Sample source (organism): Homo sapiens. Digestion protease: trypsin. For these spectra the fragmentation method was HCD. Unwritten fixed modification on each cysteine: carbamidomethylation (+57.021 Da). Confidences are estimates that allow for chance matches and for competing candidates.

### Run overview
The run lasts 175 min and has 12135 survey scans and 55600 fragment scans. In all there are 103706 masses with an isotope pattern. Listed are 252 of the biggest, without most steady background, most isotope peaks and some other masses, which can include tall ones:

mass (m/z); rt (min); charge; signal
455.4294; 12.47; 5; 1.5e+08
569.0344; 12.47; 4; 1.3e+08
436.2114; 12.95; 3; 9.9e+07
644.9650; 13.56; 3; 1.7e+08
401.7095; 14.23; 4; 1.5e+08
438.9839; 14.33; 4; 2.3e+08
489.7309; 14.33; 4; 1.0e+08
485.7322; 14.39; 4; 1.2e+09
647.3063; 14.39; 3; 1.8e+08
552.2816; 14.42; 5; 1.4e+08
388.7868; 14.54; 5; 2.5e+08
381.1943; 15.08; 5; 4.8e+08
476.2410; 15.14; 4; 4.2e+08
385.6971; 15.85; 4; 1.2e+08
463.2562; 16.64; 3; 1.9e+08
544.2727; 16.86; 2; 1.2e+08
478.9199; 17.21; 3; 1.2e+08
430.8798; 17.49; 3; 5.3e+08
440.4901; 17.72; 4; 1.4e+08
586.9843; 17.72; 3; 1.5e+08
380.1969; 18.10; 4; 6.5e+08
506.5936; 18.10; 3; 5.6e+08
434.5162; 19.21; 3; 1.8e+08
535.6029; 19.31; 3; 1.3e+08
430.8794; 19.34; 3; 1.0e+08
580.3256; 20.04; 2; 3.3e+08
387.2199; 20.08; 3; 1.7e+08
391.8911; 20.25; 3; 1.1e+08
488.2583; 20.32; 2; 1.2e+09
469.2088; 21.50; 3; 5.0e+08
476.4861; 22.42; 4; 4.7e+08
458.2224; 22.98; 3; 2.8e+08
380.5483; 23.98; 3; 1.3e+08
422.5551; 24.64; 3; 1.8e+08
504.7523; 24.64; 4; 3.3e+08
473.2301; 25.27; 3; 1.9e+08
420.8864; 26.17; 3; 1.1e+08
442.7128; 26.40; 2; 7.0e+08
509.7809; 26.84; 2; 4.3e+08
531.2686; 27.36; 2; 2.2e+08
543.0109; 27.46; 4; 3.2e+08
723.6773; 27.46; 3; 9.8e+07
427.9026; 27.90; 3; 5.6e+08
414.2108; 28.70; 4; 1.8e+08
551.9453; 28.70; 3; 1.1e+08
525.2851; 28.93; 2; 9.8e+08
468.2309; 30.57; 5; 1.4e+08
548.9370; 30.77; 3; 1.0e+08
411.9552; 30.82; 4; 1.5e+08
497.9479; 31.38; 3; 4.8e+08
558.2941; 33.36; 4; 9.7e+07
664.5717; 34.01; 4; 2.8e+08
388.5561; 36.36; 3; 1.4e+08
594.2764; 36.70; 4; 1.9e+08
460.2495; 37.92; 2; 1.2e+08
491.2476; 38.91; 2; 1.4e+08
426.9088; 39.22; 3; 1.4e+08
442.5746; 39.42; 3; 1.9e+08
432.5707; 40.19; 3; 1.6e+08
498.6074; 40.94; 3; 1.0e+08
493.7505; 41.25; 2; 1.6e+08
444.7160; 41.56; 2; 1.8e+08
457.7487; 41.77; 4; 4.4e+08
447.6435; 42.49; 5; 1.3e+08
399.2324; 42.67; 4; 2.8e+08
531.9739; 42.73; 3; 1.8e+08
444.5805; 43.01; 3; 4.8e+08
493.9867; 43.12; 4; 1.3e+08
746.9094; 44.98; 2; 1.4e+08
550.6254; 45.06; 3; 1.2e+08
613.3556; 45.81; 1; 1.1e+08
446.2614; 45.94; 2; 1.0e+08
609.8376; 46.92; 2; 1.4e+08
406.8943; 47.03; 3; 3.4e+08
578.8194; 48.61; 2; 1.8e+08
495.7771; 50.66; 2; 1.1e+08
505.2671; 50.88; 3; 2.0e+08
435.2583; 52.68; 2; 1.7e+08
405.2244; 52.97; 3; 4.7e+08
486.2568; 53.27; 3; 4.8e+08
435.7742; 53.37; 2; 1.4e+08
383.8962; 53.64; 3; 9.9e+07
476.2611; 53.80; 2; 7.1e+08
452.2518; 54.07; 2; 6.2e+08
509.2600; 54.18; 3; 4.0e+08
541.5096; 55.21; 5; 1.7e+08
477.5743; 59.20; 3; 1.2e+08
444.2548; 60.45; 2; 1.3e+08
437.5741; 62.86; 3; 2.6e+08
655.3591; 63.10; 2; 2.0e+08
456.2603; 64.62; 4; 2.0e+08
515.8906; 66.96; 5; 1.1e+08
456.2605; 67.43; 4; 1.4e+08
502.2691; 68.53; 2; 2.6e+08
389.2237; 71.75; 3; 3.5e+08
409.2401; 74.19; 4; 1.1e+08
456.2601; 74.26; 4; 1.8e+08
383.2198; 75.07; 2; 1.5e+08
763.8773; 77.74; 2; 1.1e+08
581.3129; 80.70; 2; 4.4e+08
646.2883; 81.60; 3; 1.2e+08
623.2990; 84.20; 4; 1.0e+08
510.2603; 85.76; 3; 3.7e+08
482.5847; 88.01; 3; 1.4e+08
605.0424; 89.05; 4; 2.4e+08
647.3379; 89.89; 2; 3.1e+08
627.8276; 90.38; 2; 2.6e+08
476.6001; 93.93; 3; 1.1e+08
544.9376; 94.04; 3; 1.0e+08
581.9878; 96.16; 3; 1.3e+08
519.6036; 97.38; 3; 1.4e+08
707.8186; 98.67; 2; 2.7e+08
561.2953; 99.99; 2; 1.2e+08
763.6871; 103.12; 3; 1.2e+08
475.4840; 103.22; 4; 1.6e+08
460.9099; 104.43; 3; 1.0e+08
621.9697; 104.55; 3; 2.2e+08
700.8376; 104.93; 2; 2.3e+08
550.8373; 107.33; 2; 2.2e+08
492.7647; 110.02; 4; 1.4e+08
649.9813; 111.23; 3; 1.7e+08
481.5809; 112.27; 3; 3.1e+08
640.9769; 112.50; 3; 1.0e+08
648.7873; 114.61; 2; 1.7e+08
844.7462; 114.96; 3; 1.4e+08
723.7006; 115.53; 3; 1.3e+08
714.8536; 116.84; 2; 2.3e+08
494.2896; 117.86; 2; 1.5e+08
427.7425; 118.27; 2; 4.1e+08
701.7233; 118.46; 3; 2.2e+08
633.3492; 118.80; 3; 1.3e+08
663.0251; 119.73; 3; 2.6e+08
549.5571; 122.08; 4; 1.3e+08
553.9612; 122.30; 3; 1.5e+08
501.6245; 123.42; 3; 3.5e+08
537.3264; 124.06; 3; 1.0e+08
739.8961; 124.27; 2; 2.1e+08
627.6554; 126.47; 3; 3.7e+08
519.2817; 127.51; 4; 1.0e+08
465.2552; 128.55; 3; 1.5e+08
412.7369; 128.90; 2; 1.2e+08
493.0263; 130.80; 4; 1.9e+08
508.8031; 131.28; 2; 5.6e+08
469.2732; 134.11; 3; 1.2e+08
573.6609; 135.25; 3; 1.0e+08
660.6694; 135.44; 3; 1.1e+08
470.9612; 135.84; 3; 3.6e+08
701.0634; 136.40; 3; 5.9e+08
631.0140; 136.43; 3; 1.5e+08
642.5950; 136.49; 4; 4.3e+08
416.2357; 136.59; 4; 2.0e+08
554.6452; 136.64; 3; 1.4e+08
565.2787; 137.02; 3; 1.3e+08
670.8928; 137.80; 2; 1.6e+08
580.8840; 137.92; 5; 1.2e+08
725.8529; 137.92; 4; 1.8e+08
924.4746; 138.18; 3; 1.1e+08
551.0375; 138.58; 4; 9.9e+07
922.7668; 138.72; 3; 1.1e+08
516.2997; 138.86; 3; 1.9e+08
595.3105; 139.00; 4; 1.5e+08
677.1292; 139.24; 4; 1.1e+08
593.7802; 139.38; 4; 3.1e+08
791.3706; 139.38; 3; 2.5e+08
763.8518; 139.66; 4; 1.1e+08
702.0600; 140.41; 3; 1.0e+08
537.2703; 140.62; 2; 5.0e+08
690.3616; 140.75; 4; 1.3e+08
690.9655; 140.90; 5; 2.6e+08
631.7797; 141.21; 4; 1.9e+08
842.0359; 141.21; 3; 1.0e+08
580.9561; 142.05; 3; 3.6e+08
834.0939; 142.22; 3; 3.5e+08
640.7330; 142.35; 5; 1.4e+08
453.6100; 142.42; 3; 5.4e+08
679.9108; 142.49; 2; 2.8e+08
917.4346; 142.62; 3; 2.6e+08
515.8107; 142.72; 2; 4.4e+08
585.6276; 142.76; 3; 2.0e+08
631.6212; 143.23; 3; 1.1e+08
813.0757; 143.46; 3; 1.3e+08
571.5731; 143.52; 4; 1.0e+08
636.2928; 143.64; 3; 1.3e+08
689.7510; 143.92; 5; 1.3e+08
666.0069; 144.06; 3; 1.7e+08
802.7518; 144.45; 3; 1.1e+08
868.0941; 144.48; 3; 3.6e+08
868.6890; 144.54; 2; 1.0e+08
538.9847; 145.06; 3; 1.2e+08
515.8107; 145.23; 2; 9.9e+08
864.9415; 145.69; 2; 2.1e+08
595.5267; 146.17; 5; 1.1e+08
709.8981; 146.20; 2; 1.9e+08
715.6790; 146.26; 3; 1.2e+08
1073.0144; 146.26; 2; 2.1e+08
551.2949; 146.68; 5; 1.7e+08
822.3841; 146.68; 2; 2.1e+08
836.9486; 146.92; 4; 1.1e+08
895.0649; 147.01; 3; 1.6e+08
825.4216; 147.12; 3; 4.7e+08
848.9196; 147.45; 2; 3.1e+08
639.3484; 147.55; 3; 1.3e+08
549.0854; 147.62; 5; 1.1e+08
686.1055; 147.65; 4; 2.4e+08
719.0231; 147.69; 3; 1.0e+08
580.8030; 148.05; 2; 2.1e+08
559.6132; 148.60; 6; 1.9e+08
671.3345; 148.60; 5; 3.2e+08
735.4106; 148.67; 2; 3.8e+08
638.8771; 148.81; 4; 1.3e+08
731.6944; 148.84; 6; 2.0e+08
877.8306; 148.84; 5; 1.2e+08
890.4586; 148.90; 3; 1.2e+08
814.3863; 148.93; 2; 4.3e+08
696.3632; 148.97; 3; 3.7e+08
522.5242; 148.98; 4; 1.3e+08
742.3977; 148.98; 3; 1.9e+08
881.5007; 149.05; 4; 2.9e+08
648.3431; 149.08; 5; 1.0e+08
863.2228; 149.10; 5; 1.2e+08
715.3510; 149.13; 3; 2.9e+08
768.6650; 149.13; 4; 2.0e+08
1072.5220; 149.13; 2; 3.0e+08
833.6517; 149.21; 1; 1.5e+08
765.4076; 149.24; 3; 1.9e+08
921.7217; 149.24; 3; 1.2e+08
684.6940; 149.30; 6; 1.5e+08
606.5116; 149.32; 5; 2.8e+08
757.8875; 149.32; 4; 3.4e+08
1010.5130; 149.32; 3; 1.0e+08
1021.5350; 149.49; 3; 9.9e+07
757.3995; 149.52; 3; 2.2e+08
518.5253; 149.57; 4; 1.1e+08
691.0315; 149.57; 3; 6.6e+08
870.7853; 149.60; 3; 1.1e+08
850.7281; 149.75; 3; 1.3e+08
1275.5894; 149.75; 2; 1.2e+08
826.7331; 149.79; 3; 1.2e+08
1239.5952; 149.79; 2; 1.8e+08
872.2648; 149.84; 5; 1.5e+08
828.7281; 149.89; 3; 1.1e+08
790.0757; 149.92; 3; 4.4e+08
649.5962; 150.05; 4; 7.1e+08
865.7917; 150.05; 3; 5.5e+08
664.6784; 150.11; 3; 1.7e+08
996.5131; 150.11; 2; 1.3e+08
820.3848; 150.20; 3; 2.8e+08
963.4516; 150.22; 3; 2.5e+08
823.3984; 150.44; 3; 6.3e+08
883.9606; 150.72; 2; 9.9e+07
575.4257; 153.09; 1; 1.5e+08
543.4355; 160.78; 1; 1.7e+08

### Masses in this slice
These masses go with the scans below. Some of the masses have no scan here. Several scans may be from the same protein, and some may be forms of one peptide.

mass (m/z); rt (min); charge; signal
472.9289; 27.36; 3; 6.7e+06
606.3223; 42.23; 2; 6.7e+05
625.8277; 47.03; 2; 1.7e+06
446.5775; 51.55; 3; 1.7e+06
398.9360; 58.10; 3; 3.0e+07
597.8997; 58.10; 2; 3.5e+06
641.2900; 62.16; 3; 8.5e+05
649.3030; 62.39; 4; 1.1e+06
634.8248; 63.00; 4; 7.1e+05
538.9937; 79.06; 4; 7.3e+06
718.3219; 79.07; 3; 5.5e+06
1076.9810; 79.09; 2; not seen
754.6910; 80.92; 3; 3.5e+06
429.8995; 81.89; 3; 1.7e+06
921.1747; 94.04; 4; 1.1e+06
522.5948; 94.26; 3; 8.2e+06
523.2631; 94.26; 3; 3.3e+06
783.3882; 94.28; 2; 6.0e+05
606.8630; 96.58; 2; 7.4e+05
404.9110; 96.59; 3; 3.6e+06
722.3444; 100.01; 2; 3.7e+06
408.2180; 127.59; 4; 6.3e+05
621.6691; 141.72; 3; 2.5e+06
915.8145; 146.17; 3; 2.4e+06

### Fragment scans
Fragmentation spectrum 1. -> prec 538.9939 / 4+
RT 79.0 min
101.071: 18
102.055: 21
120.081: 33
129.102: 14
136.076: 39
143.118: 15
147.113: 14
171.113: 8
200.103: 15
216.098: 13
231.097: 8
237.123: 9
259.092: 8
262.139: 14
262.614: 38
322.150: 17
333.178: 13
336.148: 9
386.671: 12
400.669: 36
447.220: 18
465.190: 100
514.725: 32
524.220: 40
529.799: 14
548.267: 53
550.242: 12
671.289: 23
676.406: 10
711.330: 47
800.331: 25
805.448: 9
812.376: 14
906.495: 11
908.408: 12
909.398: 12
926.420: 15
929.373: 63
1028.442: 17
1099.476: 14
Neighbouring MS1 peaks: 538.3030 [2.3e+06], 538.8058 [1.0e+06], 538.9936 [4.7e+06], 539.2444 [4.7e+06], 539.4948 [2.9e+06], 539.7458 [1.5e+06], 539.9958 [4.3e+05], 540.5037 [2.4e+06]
Likeliest peptide: RHDDFEEVAQNTYTNADK
Conf.: 99%
Fragment matches:
147.113 → y1+
262.139 → y2+
333.178 → y3+
447.220 → y4+
548.267 → y5+
711.330 → y6+
812.376 → y7+
926.420 → y8+
524.220 → b4+
262.614 → b4++
671.289 → b5+
336.148 → b5++
800.331 → b6+
400.669 → b6++
929.373 → b7+
465.190 → b7++
1028.442 → b8+
514.725 → b8++
1099.476 → b9+
550.242 → b9++
129.102 → y1-H2O+
908.408 → y8-H2O+
909.398 → y8-NH3+
143.118 → internal-VA-CO
171.113 → internal-VA
200.103 → internal-AQ
216.098 → internal-NT
231.097 → internal-EE-CO
259.092 → internal-EE
101.071 → Imm-Q
102.055 → Imm-E
120.081 → Imm-F
136.076 → Imm-Y

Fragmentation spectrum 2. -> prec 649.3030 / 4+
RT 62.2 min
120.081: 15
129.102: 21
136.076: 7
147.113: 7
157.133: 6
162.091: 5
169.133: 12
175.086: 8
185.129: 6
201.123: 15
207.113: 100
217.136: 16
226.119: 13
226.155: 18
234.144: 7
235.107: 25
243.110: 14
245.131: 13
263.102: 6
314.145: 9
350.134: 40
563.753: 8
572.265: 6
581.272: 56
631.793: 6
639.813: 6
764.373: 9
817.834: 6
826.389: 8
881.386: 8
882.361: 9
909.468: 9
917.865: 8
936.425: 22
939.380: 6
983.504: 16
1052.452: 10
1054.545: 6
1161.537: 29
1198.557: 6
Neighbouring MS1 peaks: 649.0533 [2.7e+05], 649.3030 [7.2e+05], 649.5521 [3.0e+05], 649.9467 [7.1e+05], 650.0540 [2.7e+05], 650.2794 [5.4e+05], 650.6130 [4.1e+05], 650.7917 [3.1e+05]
Likeliest peptide: SFDLGSPKPGDETTPQGDSADEKSK with an M+1 precursor
Conf.: 80%
Close rivals: SFDLGSPKPGDETTPQGDSADESKK with an M+1 precursor - 10%
Different peptides fit this precursor.
Fragment matches (top candidate):
147.113 → y1+
234.144 → y2+
764.373 → y7+
936.425 → y9+
1161.537 → y11+
581.272 → y11++
631.793 → y12++
881.386 → y17++
235.107 → b2+
350.134 → b3+
129.102 → y1-H2O+
572.265 → y11-H2O++
207.113 → a2+
226.119 → internal-PQ
226.155 → internal-PK
263.102 → internal-FD
120.081 → Imm-F

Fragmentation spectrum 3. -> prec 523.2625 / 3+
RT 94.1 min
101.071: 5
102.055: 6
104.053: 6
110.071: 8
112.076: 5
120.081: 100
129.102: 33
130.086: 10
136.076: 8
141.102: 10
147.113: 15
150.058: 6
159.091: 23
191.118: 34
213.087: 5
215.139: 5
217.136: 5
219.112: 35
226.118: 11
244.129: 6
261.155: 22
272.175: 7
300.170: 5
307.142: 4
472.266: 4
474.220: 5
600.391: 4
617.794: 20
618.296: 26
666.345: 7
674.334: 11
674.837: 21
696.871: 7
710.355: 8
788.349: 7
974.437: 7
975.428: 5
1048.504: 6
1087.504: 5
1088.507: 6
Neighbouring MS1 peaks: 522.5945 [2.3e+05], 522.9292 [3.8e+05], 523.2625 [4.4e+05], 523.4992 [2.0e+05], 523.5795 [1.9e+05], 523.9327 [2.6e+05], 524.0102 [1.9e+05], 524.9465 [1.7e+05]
Likeliest peptide: FALWSGRTPSSDNK with an M+2 precursor
Conf.: 90%
Fragment matches:
147.113 → y1+
261.155 → y2+
1048.504 → y10+
617.794 → y11++
674.334 → y12++
219.112 → b2+
129.102 → y1-H2O+
130.086 → y1-NH3+
244.129 → y2-NH3+
191.118 → a2+
272.175 → internal-LW-CO
300.170 → internal-LW
120.081 → Imm-F
159.091 → Imm-W
618.296 → y11++ isotope
674.837 → y12++ isotope

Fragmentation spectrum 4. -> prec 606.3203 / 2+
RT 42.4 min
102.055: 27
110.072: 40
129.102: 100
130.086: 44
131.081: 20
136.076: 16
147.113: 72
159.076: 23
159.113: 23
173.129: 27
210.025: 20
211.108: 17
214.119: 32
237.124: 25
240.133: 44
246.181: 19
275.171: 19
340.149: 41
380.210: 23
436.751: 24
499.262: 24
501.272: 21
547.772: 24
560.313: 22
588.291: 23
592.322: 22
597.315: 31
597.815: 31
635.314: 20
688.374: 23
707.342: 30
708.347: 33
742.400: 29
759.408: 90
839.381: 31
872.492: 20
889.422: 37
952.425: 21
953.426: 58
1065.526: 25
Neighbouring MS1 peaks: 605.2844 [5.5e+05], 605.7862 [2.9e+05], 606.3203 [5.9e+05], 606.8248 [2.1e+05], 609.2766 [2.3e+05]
Likeliest peptide: (pyro)-QVEIAQREGAK
Conf.: 99%
Fragment matches:
147.113 → y1+
275.171 → y3+
560.313 → y5+
688.374 → y6+
759.408 → y7+
380.210 → y7++
872.492 → y8+
436.751 → y8++
501.272 → y9++
211.108 → b2+
340.149 → b3+
1065.526 → b10+
129.102 → y1-H2O+
130.086 → y1-NH3+
597.315 → precursor-H2O++
597.815 → precursor-NH3++
102.055 → Imm-E

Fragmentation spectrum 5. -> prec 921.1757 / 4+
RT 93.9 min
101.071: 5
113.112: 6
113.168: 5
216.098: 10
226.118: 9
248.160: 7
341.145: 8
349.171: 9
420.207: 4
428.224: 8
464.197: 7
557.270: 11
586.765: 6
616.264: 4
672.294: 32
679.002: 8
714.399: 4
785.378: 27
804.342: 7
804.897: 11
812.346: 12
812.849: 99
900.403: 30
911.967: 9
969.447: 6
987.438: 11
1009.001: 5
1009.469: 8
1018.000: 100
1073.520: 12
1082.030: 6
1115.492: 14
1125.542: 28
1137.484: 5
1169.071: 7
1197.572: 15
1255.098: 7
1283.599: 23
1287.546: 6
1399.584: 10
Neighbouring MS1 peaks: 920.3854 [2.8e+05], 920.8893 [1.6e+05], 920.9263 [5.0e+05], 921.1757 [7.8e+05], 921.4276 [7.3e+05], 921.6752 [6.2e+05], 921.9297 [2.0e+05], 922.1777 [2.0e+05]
Likeliest peptide: RDGVEDIDSQGDGSSQPDTISIASRTSQNTVDSDK with an M+1 precursor
Conf.: 99%
Fragment matches:
349.171 → y3+
464.197 → y4+
804.897 → y15++
911.967 → y17++
1018.000 → y19++
679.002 → y19+++
1082.030 → y20++
1125.542 → y21++
1169.071 → y22++
1197.572 → y23++
1255.098 → y24++
1283.599 → y25++
428.224 → b4+
557.270 → b5+
672.294 → b6+
785.378 → b7+
900.403 → b8+
987.438 → b9+
1115.492 → b10+
586.765 → b11++
1287.546 → b12+
1009.001 → y19-H2O++
1073.520 → y20-NH3++
216.098 → internal-SQ
226.118 → internal-QP
341.145 → internal-QPD
101.071 → Imm-Q

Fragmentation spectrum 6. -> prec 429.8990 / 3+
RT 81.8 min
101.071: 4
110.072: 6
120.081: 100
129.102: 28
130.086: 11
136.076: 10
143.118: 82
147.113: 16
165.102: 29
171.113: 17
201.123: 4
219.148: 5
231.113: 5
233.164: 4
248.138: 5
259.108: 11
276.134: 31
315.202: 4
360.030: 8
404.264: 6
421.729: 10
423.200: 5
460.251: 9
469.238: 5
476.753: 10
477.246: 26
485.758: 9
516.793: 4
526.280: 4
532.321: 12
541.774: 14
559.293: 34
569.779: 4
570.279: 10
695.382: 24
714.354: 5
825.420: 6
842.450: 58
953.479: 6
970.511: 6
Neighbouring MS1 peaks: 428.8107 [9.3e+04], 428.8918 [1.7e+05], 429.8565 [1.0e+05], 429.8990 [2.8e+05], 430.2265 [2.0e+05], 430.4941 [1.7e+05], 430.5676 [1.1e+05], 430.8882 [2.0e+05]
Likeliest peptide: AVFQFYQRTK
Conf.: 99%
Fragment matches:
147.113 → y1+
404.264 → y3+
532.321 → y4+
695.382 → y5+
842.450 → y6+
421.729 → y6++
970.511 → y7+
485.758 → y7++
559.293 → y8++
171.113 → b2+
129.102 → y1-H2O+
130.086 → y1-NH3+
825.420 → y6-NH3+
953.479 → y7-NH3+
476.753 → y7-H2O++
477.246 → y7-NH3++
143.118 → a2+
248.138 → internal-FQ-CO
276.134 → internal-FQ
423.200 → internal-FQF
101.071 → Imm-Q
120.081 → Imm-F
136.076 → Imm-Y

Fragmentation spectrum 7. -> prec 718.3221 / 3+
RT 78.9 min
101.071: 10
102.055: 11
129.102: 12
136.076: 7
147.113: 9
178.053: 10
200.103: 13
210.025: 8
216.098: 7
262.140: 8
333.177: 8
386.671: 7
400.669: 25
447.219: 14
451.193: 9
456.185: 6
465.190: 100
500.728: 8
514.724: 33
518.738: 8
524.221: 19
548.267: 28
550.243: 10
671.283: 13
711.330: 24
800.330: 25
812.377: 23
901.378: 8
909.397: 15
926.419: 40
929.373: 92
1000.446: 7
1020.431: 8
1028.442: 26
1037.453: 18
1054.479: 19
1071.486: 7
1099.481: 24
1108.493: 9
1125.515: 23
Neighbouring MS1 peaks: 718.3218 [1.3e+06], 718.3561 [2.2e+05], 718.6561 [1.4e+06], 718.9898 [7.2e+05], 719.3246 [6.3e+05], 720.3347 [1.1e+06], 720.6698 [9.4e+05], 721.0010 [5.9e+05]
Same neutral mass as scan 1, in a different charge state and at about the same time. Recurring here: that scan's y1+, y2+, y3+, y4+, y5+, y6+, y7+ and y8+.
Likeliest peptide: RHDDFEEVAQNTYTNADK
Conf.: 99%
Fragment matches:
147.113 → y1+
262.140 → y2+
333.177 → y3+
447.219 → y4+
548.267 → y5+
711.330 → y6+
812.377 → y7+
926.419 → y8+
1054.479 → y9+
1125.515 → y10+
524.221 → b4+
671.283 → b5+
800.330 → b6+
400.669 → b6++
929.373 → b7+
465.190 → b7++
1028.442 → b8+
514.724 → b8++
1099.481 → b9+
550.243 → b9++
129.102 → y1-H2O+
909.397 → y8-NH3+
1037.453 → y9-NH3+
518.738 → y9-H2O++
1108.493 → y10-NH3+
456.185 → b7-H2O++
901.378 → a7+
1000.446 → a8+
1071.486 → a9+
200.103 → internal-AQ
216.098 → internal-NT
101.071 → Imm-Q
102.055 → Imm-E
136.076 → Imm-Y

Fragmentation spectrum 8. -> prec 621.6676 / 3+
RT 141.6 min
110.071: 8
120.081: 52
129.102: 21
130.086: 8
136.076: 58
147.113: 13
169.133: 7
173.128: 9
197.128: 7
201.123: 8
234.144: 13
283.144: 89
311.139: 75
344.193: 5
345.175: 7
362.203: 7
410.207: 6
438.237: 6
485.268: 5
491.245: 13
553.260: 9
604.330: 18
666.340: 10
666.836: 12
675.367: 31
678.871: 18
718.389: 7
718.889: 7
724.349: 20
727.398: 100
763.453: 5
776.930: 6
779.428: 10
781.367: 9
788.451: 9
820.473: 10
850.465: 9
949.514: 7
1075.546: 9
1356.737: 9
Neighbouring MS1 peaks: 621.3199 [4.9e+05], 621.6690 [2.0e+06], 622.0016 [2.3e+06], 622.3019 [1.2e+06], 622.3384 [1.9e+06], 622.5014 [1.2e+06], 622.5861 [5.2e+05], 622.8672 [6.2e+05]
Likeliest peptide: YFVPPDKDLLALEQSK
Conf.: 99%
Fragment matches:
147.113 → y1+
234.144 → y2+
362.203 → y3+
491.245 → y4+
604.330 → y5+
675.367 → y6+
788.451 → y7+
1356.737 → y12+
678.871 → y12++
727.398 → y13++
485.268 → y13+++
776.930 → y14++
850.465 → y15++
311.139 → b2+
410.207 → b3+
1075.546 → b9+
129.102 → y1-H2O+
130.086 → y1-NH3+
344.193 → y3-H2O+
345.175 → y3-NH3+
718.389 → y13-H2O++
718.889 → y13-NH3++
283.144 → a2+
169.133 → internal-VP-CO
197.128 → internal-VP
438.237 → internal-PPDK
553.260 → internal-PPDKD
666.340 → internal-PPDKDL
120.081 → Imm-F
136.076 → Imm-Y

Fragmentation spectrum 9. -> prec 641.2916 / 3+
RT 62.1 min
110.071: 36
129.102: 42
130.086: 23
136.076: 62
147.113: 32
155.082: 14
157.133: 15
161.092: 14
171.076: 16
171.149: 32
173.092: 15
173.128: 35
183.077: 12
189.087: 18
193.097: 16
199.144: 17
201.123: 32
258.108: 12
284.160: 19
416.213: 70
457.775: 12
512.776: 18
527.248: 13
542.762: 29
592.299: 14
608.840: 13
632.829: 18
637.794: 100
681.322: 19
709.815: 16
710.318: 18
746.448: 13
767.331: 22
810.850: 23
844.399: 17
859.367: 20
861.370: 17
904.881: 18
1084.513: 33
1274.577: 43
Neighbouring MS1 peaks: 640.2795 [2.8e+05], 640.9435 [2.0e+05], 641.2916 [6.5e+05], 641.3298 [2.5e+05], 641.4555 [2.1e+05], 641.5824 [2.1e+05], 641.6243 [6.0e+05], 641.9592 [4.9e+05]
Likeliest peptide: ISTSN(deam)GSPGFEYHQPGDK
Conf.: 95%
Fragment matches:
147.113 → y1+
416.213 → y4+
681.322 → y6+
844.399 → y7+
1274.577 → y11+
637.794 → y11++
709.815 → y13++
767.331 → y14++
810.850 → y15++
861.370 → y16++
904.881 → y17++
201.123 → b2+
129.102 → y1-H2O+
130.086 → y1-NH3+
527.248 → y5-NH3+
284.160 → b3-H2O+
173.128 → a2+
155.082 → internal-PG
161.092 → internal-ST-CO
171.076 → internal-ST-H2O
189.087 → internal-ST
110.071 → Imm-H
136.076 → Imm-Y
710.318 → y13++ isotope

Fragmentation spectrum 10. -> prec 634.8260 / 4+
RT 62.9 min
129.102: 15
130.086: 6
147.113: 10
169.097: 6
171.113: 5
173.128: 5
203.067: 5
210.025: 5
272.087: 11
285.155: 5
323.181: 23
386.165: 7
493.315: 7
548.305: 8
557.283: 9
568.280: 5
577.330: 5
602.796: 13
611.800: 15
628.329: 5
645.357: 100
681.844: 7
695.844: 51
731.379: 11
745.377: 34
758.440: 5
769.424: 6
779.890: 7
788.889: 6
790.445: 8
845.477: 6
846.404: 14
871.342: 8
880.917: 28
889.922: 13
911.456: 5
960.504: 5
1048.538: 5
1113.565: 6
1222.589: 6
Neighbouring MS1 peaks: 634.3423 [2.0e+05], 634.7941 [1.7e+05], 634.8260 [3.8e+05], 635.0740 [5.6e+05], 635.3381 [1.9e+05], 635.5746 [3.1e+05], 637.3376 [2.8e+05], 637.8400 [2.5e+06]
Likeliest peptide: VNTRAGPSQHSSPAVSDSLPSNSLK
Conf.: 99%
Fragment matches:
147.113 → y1+
548.305 → y5+
645.357 → y6+
323.181 → y6++
758.440 → y7+
845.477 → y8+
960.504 → y9+
911.456 → b9+
1048.538 → b10+
568.280 → b11++
1222.589 → b12+
611.800 → b12++
695.844 → b14++
745.377 → b15++
788.889 → b16++
846.404 → b17++
889.922 → b18++
129.102 → y1-H2O+
130.086 → y1-NH3+
628.329 → y6-NH3+
602.796 → b12-H2O++
779.890 → b16-H2O++
880.917 → b18-H2O++
169.097 → internal-PA
171.113 → internal-AV
203.067 → internal-SD
386.165 → internal-PSNS

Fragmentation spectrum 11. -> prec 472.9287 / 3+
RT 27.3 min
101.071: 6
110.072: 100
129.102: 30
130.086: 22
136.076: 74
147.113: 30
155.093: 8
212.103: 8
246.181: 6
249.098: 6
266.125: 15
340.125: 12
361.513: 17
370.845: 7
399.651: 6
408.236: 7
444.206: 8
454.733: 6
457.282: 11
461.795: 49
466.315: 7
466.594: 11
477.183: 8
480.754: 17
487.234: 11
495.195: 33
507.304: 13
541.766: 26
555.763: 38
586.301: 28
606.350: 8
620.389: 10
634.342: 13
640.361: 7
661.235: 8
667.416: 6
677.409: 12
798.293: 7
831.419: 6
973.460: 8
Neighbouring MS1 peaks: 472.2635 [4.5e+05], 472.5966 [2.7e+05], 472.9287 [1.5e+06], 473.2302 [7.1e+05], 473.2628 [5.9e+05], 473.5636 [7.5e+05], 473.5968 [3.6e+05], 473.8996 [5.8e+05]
Likeliest peptide: HQNDVRPIPNVK
Conf.: 99%
Fragment matches:
147.113 → y1+
246.181 → y2+
457.282 → y4+
667.416 → y6+
461.795 → y8++
640.361 → y11++
266.125 → b2+
495.195 → b4+
480.754 → b8++
586.301 → b10++
129.102 → y1-H2O+
130.086 → y1-NH3+
249.098 → b2-NH3+
477.183 → b4-H2O+
212.103 → internal-PN
466.315 → internal-VRPI
101.071 → Imm-Q
110.072 → Imm-H

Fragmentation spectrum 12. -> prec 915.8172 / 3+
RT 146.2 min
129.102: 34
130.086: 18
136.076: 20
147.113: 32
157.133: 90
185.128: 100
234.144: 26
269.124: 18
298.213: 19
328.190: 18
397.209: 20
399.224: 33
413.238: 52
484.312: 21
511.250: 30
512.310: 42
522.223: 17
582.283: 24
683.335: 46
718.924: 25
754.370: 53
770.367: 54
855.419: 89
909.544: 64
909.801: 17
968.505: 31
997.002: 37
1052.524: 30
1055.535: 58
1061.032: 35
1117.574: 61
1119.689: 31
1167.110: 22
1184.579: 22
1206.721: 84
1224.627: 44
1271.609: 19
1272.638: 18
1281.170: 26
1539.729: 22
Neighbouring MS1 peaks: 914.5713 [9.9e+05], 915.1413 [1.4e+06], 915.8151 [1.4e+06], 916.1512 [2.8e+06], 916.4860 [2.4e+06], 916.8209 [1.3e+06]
Likeliest peptide: ALLDVLQRPLSPGNSESLTATANYSK
Conf.: 99%
Fragment matches:
147.113 → y1+
234.144 → y2+
397.209 → y3+
511.250 → y4+
582.283 → y5+
683.335 → y6+
754.370 → y7+
855.419 → y8+
968.505 → y9+
1055.535 → y10+
1184.579 → y11+
1271.609 → y12+
1539.729 → y15+
770.367 → y15++
997.002 → y19++
1061.032 → y20++
1117.574 → y21++
1167.110 → y22++
1224.627 → y23++
1281.170 → y24++
185.128 → b2+
298.213 → b3+
413.238 → b4+
512.310 → b5+
909.544 → b8+
1119.689 → b10+
1206.721 → b11+
129.102 → y1-H2O+
130.086 → y1-NH3+
1052.524 → y20-NH3++
157.133 → a2+
484.312 → a5+
269.124 → internal-PGN
136.076 → Imm-Y

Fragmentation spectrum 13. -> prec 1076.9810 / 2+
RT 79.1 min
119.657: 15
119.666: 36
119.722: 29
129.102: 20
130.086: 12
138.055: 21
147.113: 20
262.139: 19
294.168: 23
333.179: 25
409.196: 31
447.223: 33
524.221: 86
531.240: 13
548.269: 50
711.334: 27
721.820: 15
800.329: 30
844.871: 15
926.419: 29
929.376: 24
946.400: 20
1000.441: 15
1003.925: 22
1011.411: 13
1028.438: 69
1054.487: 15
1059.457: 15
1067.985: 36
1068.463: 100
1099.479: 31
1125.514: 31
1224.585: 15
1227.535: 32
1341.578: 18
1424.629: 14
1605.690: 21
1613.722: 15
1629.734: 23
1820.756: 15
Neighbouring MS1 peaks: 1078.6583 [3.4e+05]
Same neutral mass as scan 1, in a different charge state and at about the same time. Recurring here: scan 1's b9+, y1+, y2+, y3+, y4+, y5+, y6+ and y8+.
Likeliest peptide: RHDDFEEVAQNTYTNADK
Conf.: 99%
Fragment matches:
147.113 → y1+
262.139 → y2+
333.179 → y3+
447.223 → y4+
548.269 → y5+
711.334 → y6+
926.419 → y8+
1054.487 → y9+
1125.514 → y10+
1224.585 → y11+
1629.734 → y14+
294.168 → b2+
409.196 → b3+
524.221 → b4+
800.329 → b6+
929.376 → b7+
1028.438 → b8+
1099.479 → b9+
1227.535 → b10+
1341.578 → b11+
721.820 → b12++
1605.690 → b13+
1820.756 → b15+
946.400 → b16++
1003.925 → b17++
129.102 → y1-H2O+
130.086 → y1-NH3+
531.240 → y5-NH3+
1011.411 → b8-NH3+
1424.629 → b12-H2O+
844.871 → b14-H2O++
1000.441 → a8+
1067.985 → precursor-H2O++
1068.463 → precursor-NH3++

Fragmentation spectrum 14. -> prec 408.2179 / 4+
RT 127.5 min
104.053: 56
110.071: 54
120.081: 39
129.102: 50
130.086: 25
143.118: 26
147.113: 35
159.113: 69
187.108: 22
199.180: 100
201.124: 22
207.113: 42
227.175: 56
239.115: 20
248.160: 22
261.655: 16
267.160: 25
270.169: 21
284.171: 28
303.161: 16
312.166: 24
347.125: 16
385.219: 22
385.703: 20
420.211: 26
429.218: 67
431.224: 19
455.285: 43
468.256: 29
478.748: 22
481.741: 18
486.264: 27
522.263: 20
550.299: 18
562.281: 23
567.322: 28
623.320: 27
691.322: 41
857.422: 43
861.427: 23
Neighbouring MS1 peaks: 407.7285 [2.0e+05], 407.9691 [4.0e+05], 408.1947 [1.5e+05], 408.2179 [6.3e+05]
Likeliest peptide: LLLDMSVSFHTHTK with an M+1 precursor
Conf.: 99%
Fragment matches:
147.113 → y1+
248.160 → y2+
385.219 → y3+
486.264 → y4+
623.320 → y5+
312.166 → y5++
385.703 → y6++
857.422 → y7+
429.218 → y7++
478.748 → y8++
522.263 → y9++
227.175 → b2+
455.285 → b4+
129.102 → y1-H2O+
130.086 → y1-NH3+
468.256 → y4-H2O+
303.161 → y5-H2O++
420.211 → y7-H2O++
199.180 → a2+
159.113 → internal-SV-CO
187.108 → internal-SV
239.115 → internal-HT
104.053 → Imm-M
110.071 → Imm-H
120.081 → Imm-F

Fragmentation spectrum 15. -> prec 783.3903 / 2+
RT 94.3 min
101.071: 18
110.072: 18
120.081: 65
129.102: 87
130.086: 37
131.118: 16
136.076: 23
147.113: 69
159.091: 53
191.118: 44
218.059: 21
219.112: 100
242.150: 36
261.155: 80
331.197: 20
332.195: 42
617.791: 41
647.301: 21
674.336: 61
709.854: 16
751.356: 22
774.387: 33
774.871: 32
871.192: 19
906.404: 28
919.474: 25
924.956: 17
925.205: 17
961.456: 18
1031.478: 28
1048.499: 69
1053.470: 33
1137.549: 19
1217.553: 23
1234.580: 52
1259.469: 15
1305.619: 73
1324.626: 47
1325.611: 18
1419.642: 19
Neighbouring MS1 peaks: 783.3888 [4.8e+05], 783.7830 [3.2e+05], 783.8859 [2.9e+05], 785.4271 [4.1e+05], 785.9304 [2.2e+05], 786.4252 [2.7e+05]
Likeliest peptide: FALWSGRTPSSDNK
Conf.: 99%
Fragment matches:
147.113 → y1+
261.155 → y2+
647.301 → y6+
1048.499 → y10+
1234.580 → y11+
617.791 → y11++
674.336 → y12++
709.854 → y13++
219.112 → b2+
332.195 → b3+
919.474 → b8+
1305.619 → b12+
129.102 → y1-H2O+
130.086 → y1-NH3+
1031.478 → y10-NH3+
1217.553 → y11-NH3+
191.118 → a2+
774.387 → precursor-H2O++
774.871 → precursor-NH3++
120.081 → Imm-F
159.091 → Imm-W

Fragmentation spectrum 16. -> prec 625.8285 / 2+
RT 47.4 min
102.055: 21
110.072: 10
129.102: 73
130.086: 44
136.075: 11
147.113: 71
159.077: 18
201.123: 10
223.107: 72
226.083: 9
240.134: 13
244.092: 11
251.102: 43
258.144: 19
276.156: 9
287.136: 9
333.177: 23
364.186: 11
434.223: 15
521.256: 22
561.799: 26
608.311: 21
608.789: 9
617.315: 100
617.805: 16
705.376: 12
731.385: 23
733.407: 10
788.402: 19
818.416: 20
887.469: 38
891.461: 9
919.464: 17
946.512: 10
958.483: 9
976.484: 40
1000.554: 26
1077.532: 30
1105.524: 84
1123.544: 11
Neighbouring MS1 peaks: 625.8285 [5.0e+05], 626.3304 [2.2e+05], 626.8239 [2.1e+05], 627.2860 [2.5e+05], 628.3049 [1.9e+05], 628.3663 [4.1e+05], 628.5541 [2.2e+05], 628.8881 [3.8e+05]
Likeliest peptide: SYIVNRVNQGT
Conf.: 99%
Fragment matches:
788.402 → y7+
887.469 → y8+
1000.554 → y9+
251.102 → b2+
364.186 → b3+
733.407 → b6+
946.512 → b8+
102.055 → y1-H2O+
159.077 → y2-H2O+
287.136 → y3-H2O+
223.107 → a2+
617.315 → precursor-NH3++
136.075 → Imm-Y

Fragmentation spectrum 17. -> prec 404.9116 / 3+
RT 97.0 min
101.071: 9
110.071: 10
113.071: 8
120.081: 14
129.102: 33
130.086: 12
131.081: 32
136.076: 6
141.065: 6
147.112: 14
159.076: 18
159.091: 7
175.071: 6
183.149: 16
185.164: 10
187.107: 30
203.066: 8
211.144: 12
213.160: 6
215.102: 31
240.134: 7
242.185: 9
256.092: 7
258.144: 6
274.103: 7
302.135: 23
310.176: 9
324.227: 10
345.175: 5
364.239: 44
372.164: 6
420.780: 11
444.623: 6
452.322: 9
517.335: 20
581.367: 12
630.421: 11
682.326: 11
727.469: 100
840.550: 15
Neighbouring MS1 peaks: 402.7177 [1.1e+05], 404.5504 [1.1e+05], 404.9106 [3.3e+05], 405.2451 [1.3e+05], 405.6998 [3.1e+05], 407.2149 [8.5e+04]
Likeliest peptide: ASDVLPILKEK
Conf.: 99%
Fragment matches:
147.112 → y1+
517.335 → y4+
630.421 → y5+
727.469 → y6+
364.239 → y6++
840.550 → y7+
420.780 → y7++
159.076 → b2+
274.103 → b3+
129.102 → y1-H2O+
130.086 → y1-NH3+
258.144 → y2-H2O+
141.065 → b2-H2O+
256.092 → b3-H2O+
131.081 → a2+
175.071 → internal-SD-CO
183.149 → internal-LP-CO
185.164 → internal-VL-CO
187.107 → internal-DV-CO
203.066 → internal-SD
211.144 → internal-LP
213.160 → internal-VL
215.102 → internal-DV
242.185 → internal-LK
302.135 → internal-SDV
324.227 → internal-LPI
452.322 → internal-PILK
581.367 → internal-PILKE

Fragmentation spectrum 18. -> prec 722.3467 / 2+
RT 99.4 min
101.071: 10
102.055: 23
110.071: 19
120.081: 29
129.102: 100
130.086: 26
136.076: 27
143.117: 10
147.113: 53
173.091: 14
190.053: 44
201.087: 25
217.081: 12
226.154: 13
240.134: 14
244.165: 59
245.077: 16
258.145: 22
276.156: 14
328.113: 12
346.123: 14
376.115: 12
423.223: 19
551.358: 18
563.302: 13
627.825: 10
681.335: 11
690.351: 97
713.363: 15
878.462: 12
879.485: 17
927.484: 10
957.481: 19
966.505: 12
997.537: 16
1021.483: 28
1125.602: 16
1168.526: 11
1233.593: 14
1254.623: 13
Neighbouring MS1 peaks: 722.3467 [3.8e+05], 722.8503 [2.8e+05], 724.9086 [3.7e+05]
Likeliest peptide: (ac)-M(ox)EGAGYRVVFEK
Conf.: 99%
Fragment matches:
147.113 → y1+
276.156 → y2+
423.223 → y3+
997.537 → y8+
1125.602 → y10+
563.302 → y10++
627.825 → y11++
190.053 → b1+
376.115 → b3+
1021.483 → b9+
1168.526 → b10+
129.102 → y1-H2O+
130.086 → y1-NH3+
258.145 → y2-H2O+
957.481 → b9-CH4SO+
1233.593 → b11-CH4SO+
690.351 → precursor-CH4SO++
102.055 → Imm-E
120.081 → Imm-F
136.076 → Imm-Y

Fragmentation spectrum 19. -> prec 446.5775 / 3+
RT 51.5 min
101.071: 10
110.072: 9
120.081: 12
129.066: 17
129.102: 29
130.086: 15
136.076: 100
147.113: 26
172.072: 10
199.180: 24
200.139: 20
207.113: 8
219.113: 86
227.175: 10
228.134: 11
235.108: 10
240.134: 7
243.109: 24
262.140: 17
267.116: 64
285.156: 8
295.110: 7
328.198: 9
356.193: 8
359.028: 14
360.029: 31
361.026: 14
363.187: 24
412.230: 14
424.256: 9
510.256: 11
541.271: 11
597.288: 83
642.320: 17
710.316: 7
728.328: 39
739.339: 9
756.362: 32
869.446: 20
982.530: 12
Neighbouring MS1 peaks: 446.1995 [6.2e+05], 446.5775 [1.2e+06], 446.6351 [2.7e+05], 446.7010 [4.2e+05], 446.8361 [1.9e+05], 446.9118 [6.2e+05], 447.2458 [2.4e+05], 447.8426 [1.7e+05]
Likeliest peptide: AGNILLNTEGHAK
Conf.: 99%
Fragment matches:
147.113 → y1+
412.230 → y4+
541.271 → y5+
642.320 → y6+
756.362 → y7+
869.446 → y8+
982.530 → y9+
129.066 → b2+
243.109 → b3+
356.193 → b4+
129.102 → y1-H2O+
130.086 → y1-NH3+
200.139 → y2-H2O+
739.339 → y7-NH3+
101.071 → a2+
328.198 → a4+
285.156 → internal-GNI
110.072 → Imm-H
Likely interfering peptide: YMSFTDK (2+), giving y2+ 262.140, b2+ 295.110, y3+ 363.187, y4+ 510.256, y5+ 597.288, y6+ 728.328

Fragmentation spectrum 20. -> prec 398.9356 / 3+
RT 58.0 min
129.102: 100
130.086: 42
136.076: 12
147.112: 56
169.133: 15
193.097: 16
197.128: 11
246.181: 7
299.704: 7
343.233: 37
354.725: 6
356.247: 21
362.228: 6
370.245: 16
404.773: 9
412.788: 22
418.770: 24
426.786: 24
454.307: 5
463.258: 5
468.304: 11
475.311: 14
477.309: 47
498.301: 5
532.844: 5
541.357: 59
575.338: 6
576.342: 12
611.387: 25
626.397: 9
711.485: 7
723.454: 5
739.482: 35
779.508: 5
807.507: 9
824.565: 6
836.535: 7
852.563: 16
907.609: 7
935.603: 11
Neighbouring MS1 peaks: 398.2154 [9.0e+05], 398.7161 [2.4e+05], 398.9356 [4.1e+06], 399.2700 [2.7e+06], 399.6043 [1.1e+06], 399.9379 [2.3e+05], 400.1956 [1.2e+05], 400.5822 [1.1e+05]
Likeliest peptide: LKERVLIPVK
Conf.: 99%
Fragment matches:
147.112 → y1+
246.181 → y2+
343.233 → y3+
824.565 → y7+
412.788 → y7++
477.309 → y8++
541.357 → y9++
626.397 → b5+
739.482 → b6+
370.245 → b6++
852.563 → b7+
426.786 → b7++
475.311 → b8++
129.102 → y1-H2O+
130.086 → y1-NH3+
935.603 → y8-H2O+
468.304 → y8-H2O++
532.844 → y9-NH3++
711.485 → a6+
169.133 → internal-PV-CO
197.128 → internal-PV
498.301 → internal-ERVL

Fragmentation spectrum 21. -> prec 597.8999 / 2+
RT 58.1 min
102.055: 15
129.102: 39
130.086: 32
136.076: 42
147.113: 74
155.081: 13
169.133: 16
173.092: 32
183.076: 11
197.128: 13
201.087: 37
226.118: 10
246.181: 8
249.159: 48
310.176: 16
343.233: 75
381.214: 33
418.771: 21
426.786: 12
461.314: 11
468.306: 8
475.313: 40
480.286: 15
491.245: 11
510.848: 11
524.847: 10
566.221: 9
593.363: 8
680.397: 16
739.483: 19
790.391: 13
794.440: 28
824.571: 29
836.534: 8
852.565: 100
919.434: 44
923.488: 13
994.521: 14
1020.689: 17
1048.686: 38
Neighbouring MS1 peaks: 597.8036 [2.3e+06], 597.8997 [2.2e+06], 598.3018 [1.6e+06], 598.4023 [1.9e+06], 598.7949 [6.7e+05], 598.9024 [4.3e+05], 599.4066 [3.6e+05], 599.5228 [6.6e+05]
The same neutral mass as scan 20, at another charge and at about the same time. Shared peaks include that scan's b6+, b7+, b7++, b8++, y1+, y2+, y3+ and y7+.
Likeliest peptide: LKERVLIPVK
Conf.: 99%
Fragment matches:
147.113 → y1+
246.181 → y2+
343.233 → y3+
824.571 → y7+
739.483 → b6+
852.565 → b7+
426.786 → b7++
475.313 → b8++
1048.686 → b9+
524.847 → b9++
129.102 → y1-H2O+
130.086 → y1-NH3+
468.306 → y8-H2O++
1020.689 → a9+
169.133 → internal-PV-CO
197.128 → internal-PV
102.055 → Imm-E
Likely interfering peptide: EAAENSLVAYK (2+), giving b2+ 201.087, y2+ 310.176, y3+ 381.214, y5+ 593.363, y6+ 680.397, y7+ 794.440, y8+ 923.488, y9+ 994.521

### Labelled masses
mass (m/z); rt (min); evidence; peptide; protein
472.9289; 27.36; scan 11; HQNDVRPIPNVK; KALRN
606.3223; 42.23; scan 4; (pyro)-QVEIAQREGAK; ASS1
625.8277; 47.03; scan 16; SYIVNRVNQGT; KALRN
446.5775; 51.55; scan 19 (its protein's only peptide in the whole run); AGNILLNTEGHAK; STK3 (or a close relative) (rests on one peptide)
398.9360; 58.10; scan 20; LKERVLIPVK; KHDRBS1
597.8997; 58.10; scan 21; LKERVLIPVK; KHDRBS1
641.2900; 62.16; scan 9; ISTSN(deam)GSPGFEYHQPGDK; KALRN
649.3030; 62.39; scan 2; SFDLGSPKPGDETTPQGDSADEKSK with an M+1 precursor (uncertain); KALRN, if the peptide is right
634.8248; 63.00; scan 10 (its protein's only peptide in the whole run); VNTRAGPSQHSSPAVSDSLPSNSLK; MAP2K5 (rests on one peptide)
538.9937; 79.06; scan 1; RHDDFEEVAQNTYTNADK; KALRN
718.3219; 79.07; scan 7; RHDDFEEVAQNTYTNADK; KALRN
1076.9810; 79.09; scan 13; RHDDFEEVAQNTYTNADK; KALRN
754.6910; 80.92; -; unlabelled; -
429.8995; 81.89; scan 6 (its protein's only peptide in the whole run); AVFQFYQRTK; DUSP23 (rests on one peptide)
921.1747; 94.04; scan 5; RDGVEDIDSQGDGSSQPDTISIASRTSQNTVDSDK with an M+1 precursor; KALRN
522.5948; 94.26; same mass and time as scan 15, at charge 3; FALWSGRTPSSDNK; KALRN
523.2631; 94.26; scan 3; FALWSGRTPSSDNK with an M+2 precursor; KALRN
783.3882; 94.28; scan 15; FALWSGRTPSSDNK; KALRN
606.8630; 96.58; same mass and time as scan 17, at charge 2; ASDVLPILKEK; KALRN
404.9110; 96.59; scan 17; ASDVLPILKEK; KALRN
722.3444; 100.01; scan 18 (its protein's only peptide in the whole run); (ac)-M(ox)EGAGYRVVFEK; TBC1D17 (rests on one peptide)
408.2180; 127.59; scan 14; LLLDMSVSFHTHTK with an M+1 precursor; KALRN
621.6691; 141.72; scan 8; YFVPPDKDLLALEQSK; PDPR
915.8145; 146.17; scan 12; ALLDVLQRPLSPGNSESLTATANYSK; KALRN

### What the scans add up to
- Scans 1, 3, 5, 7, 9, 11, 12, 13, 14, 15, 16 and 17: 9 peptides of Kalirin (KALRN, O60229). These scans cover residues 32-42, 477-502, 579-596, 638-651, 1544-1557, 1609-1643, 2291-2308 and 2964-2986 of its 2986 residues. Scan 2 may belong here too.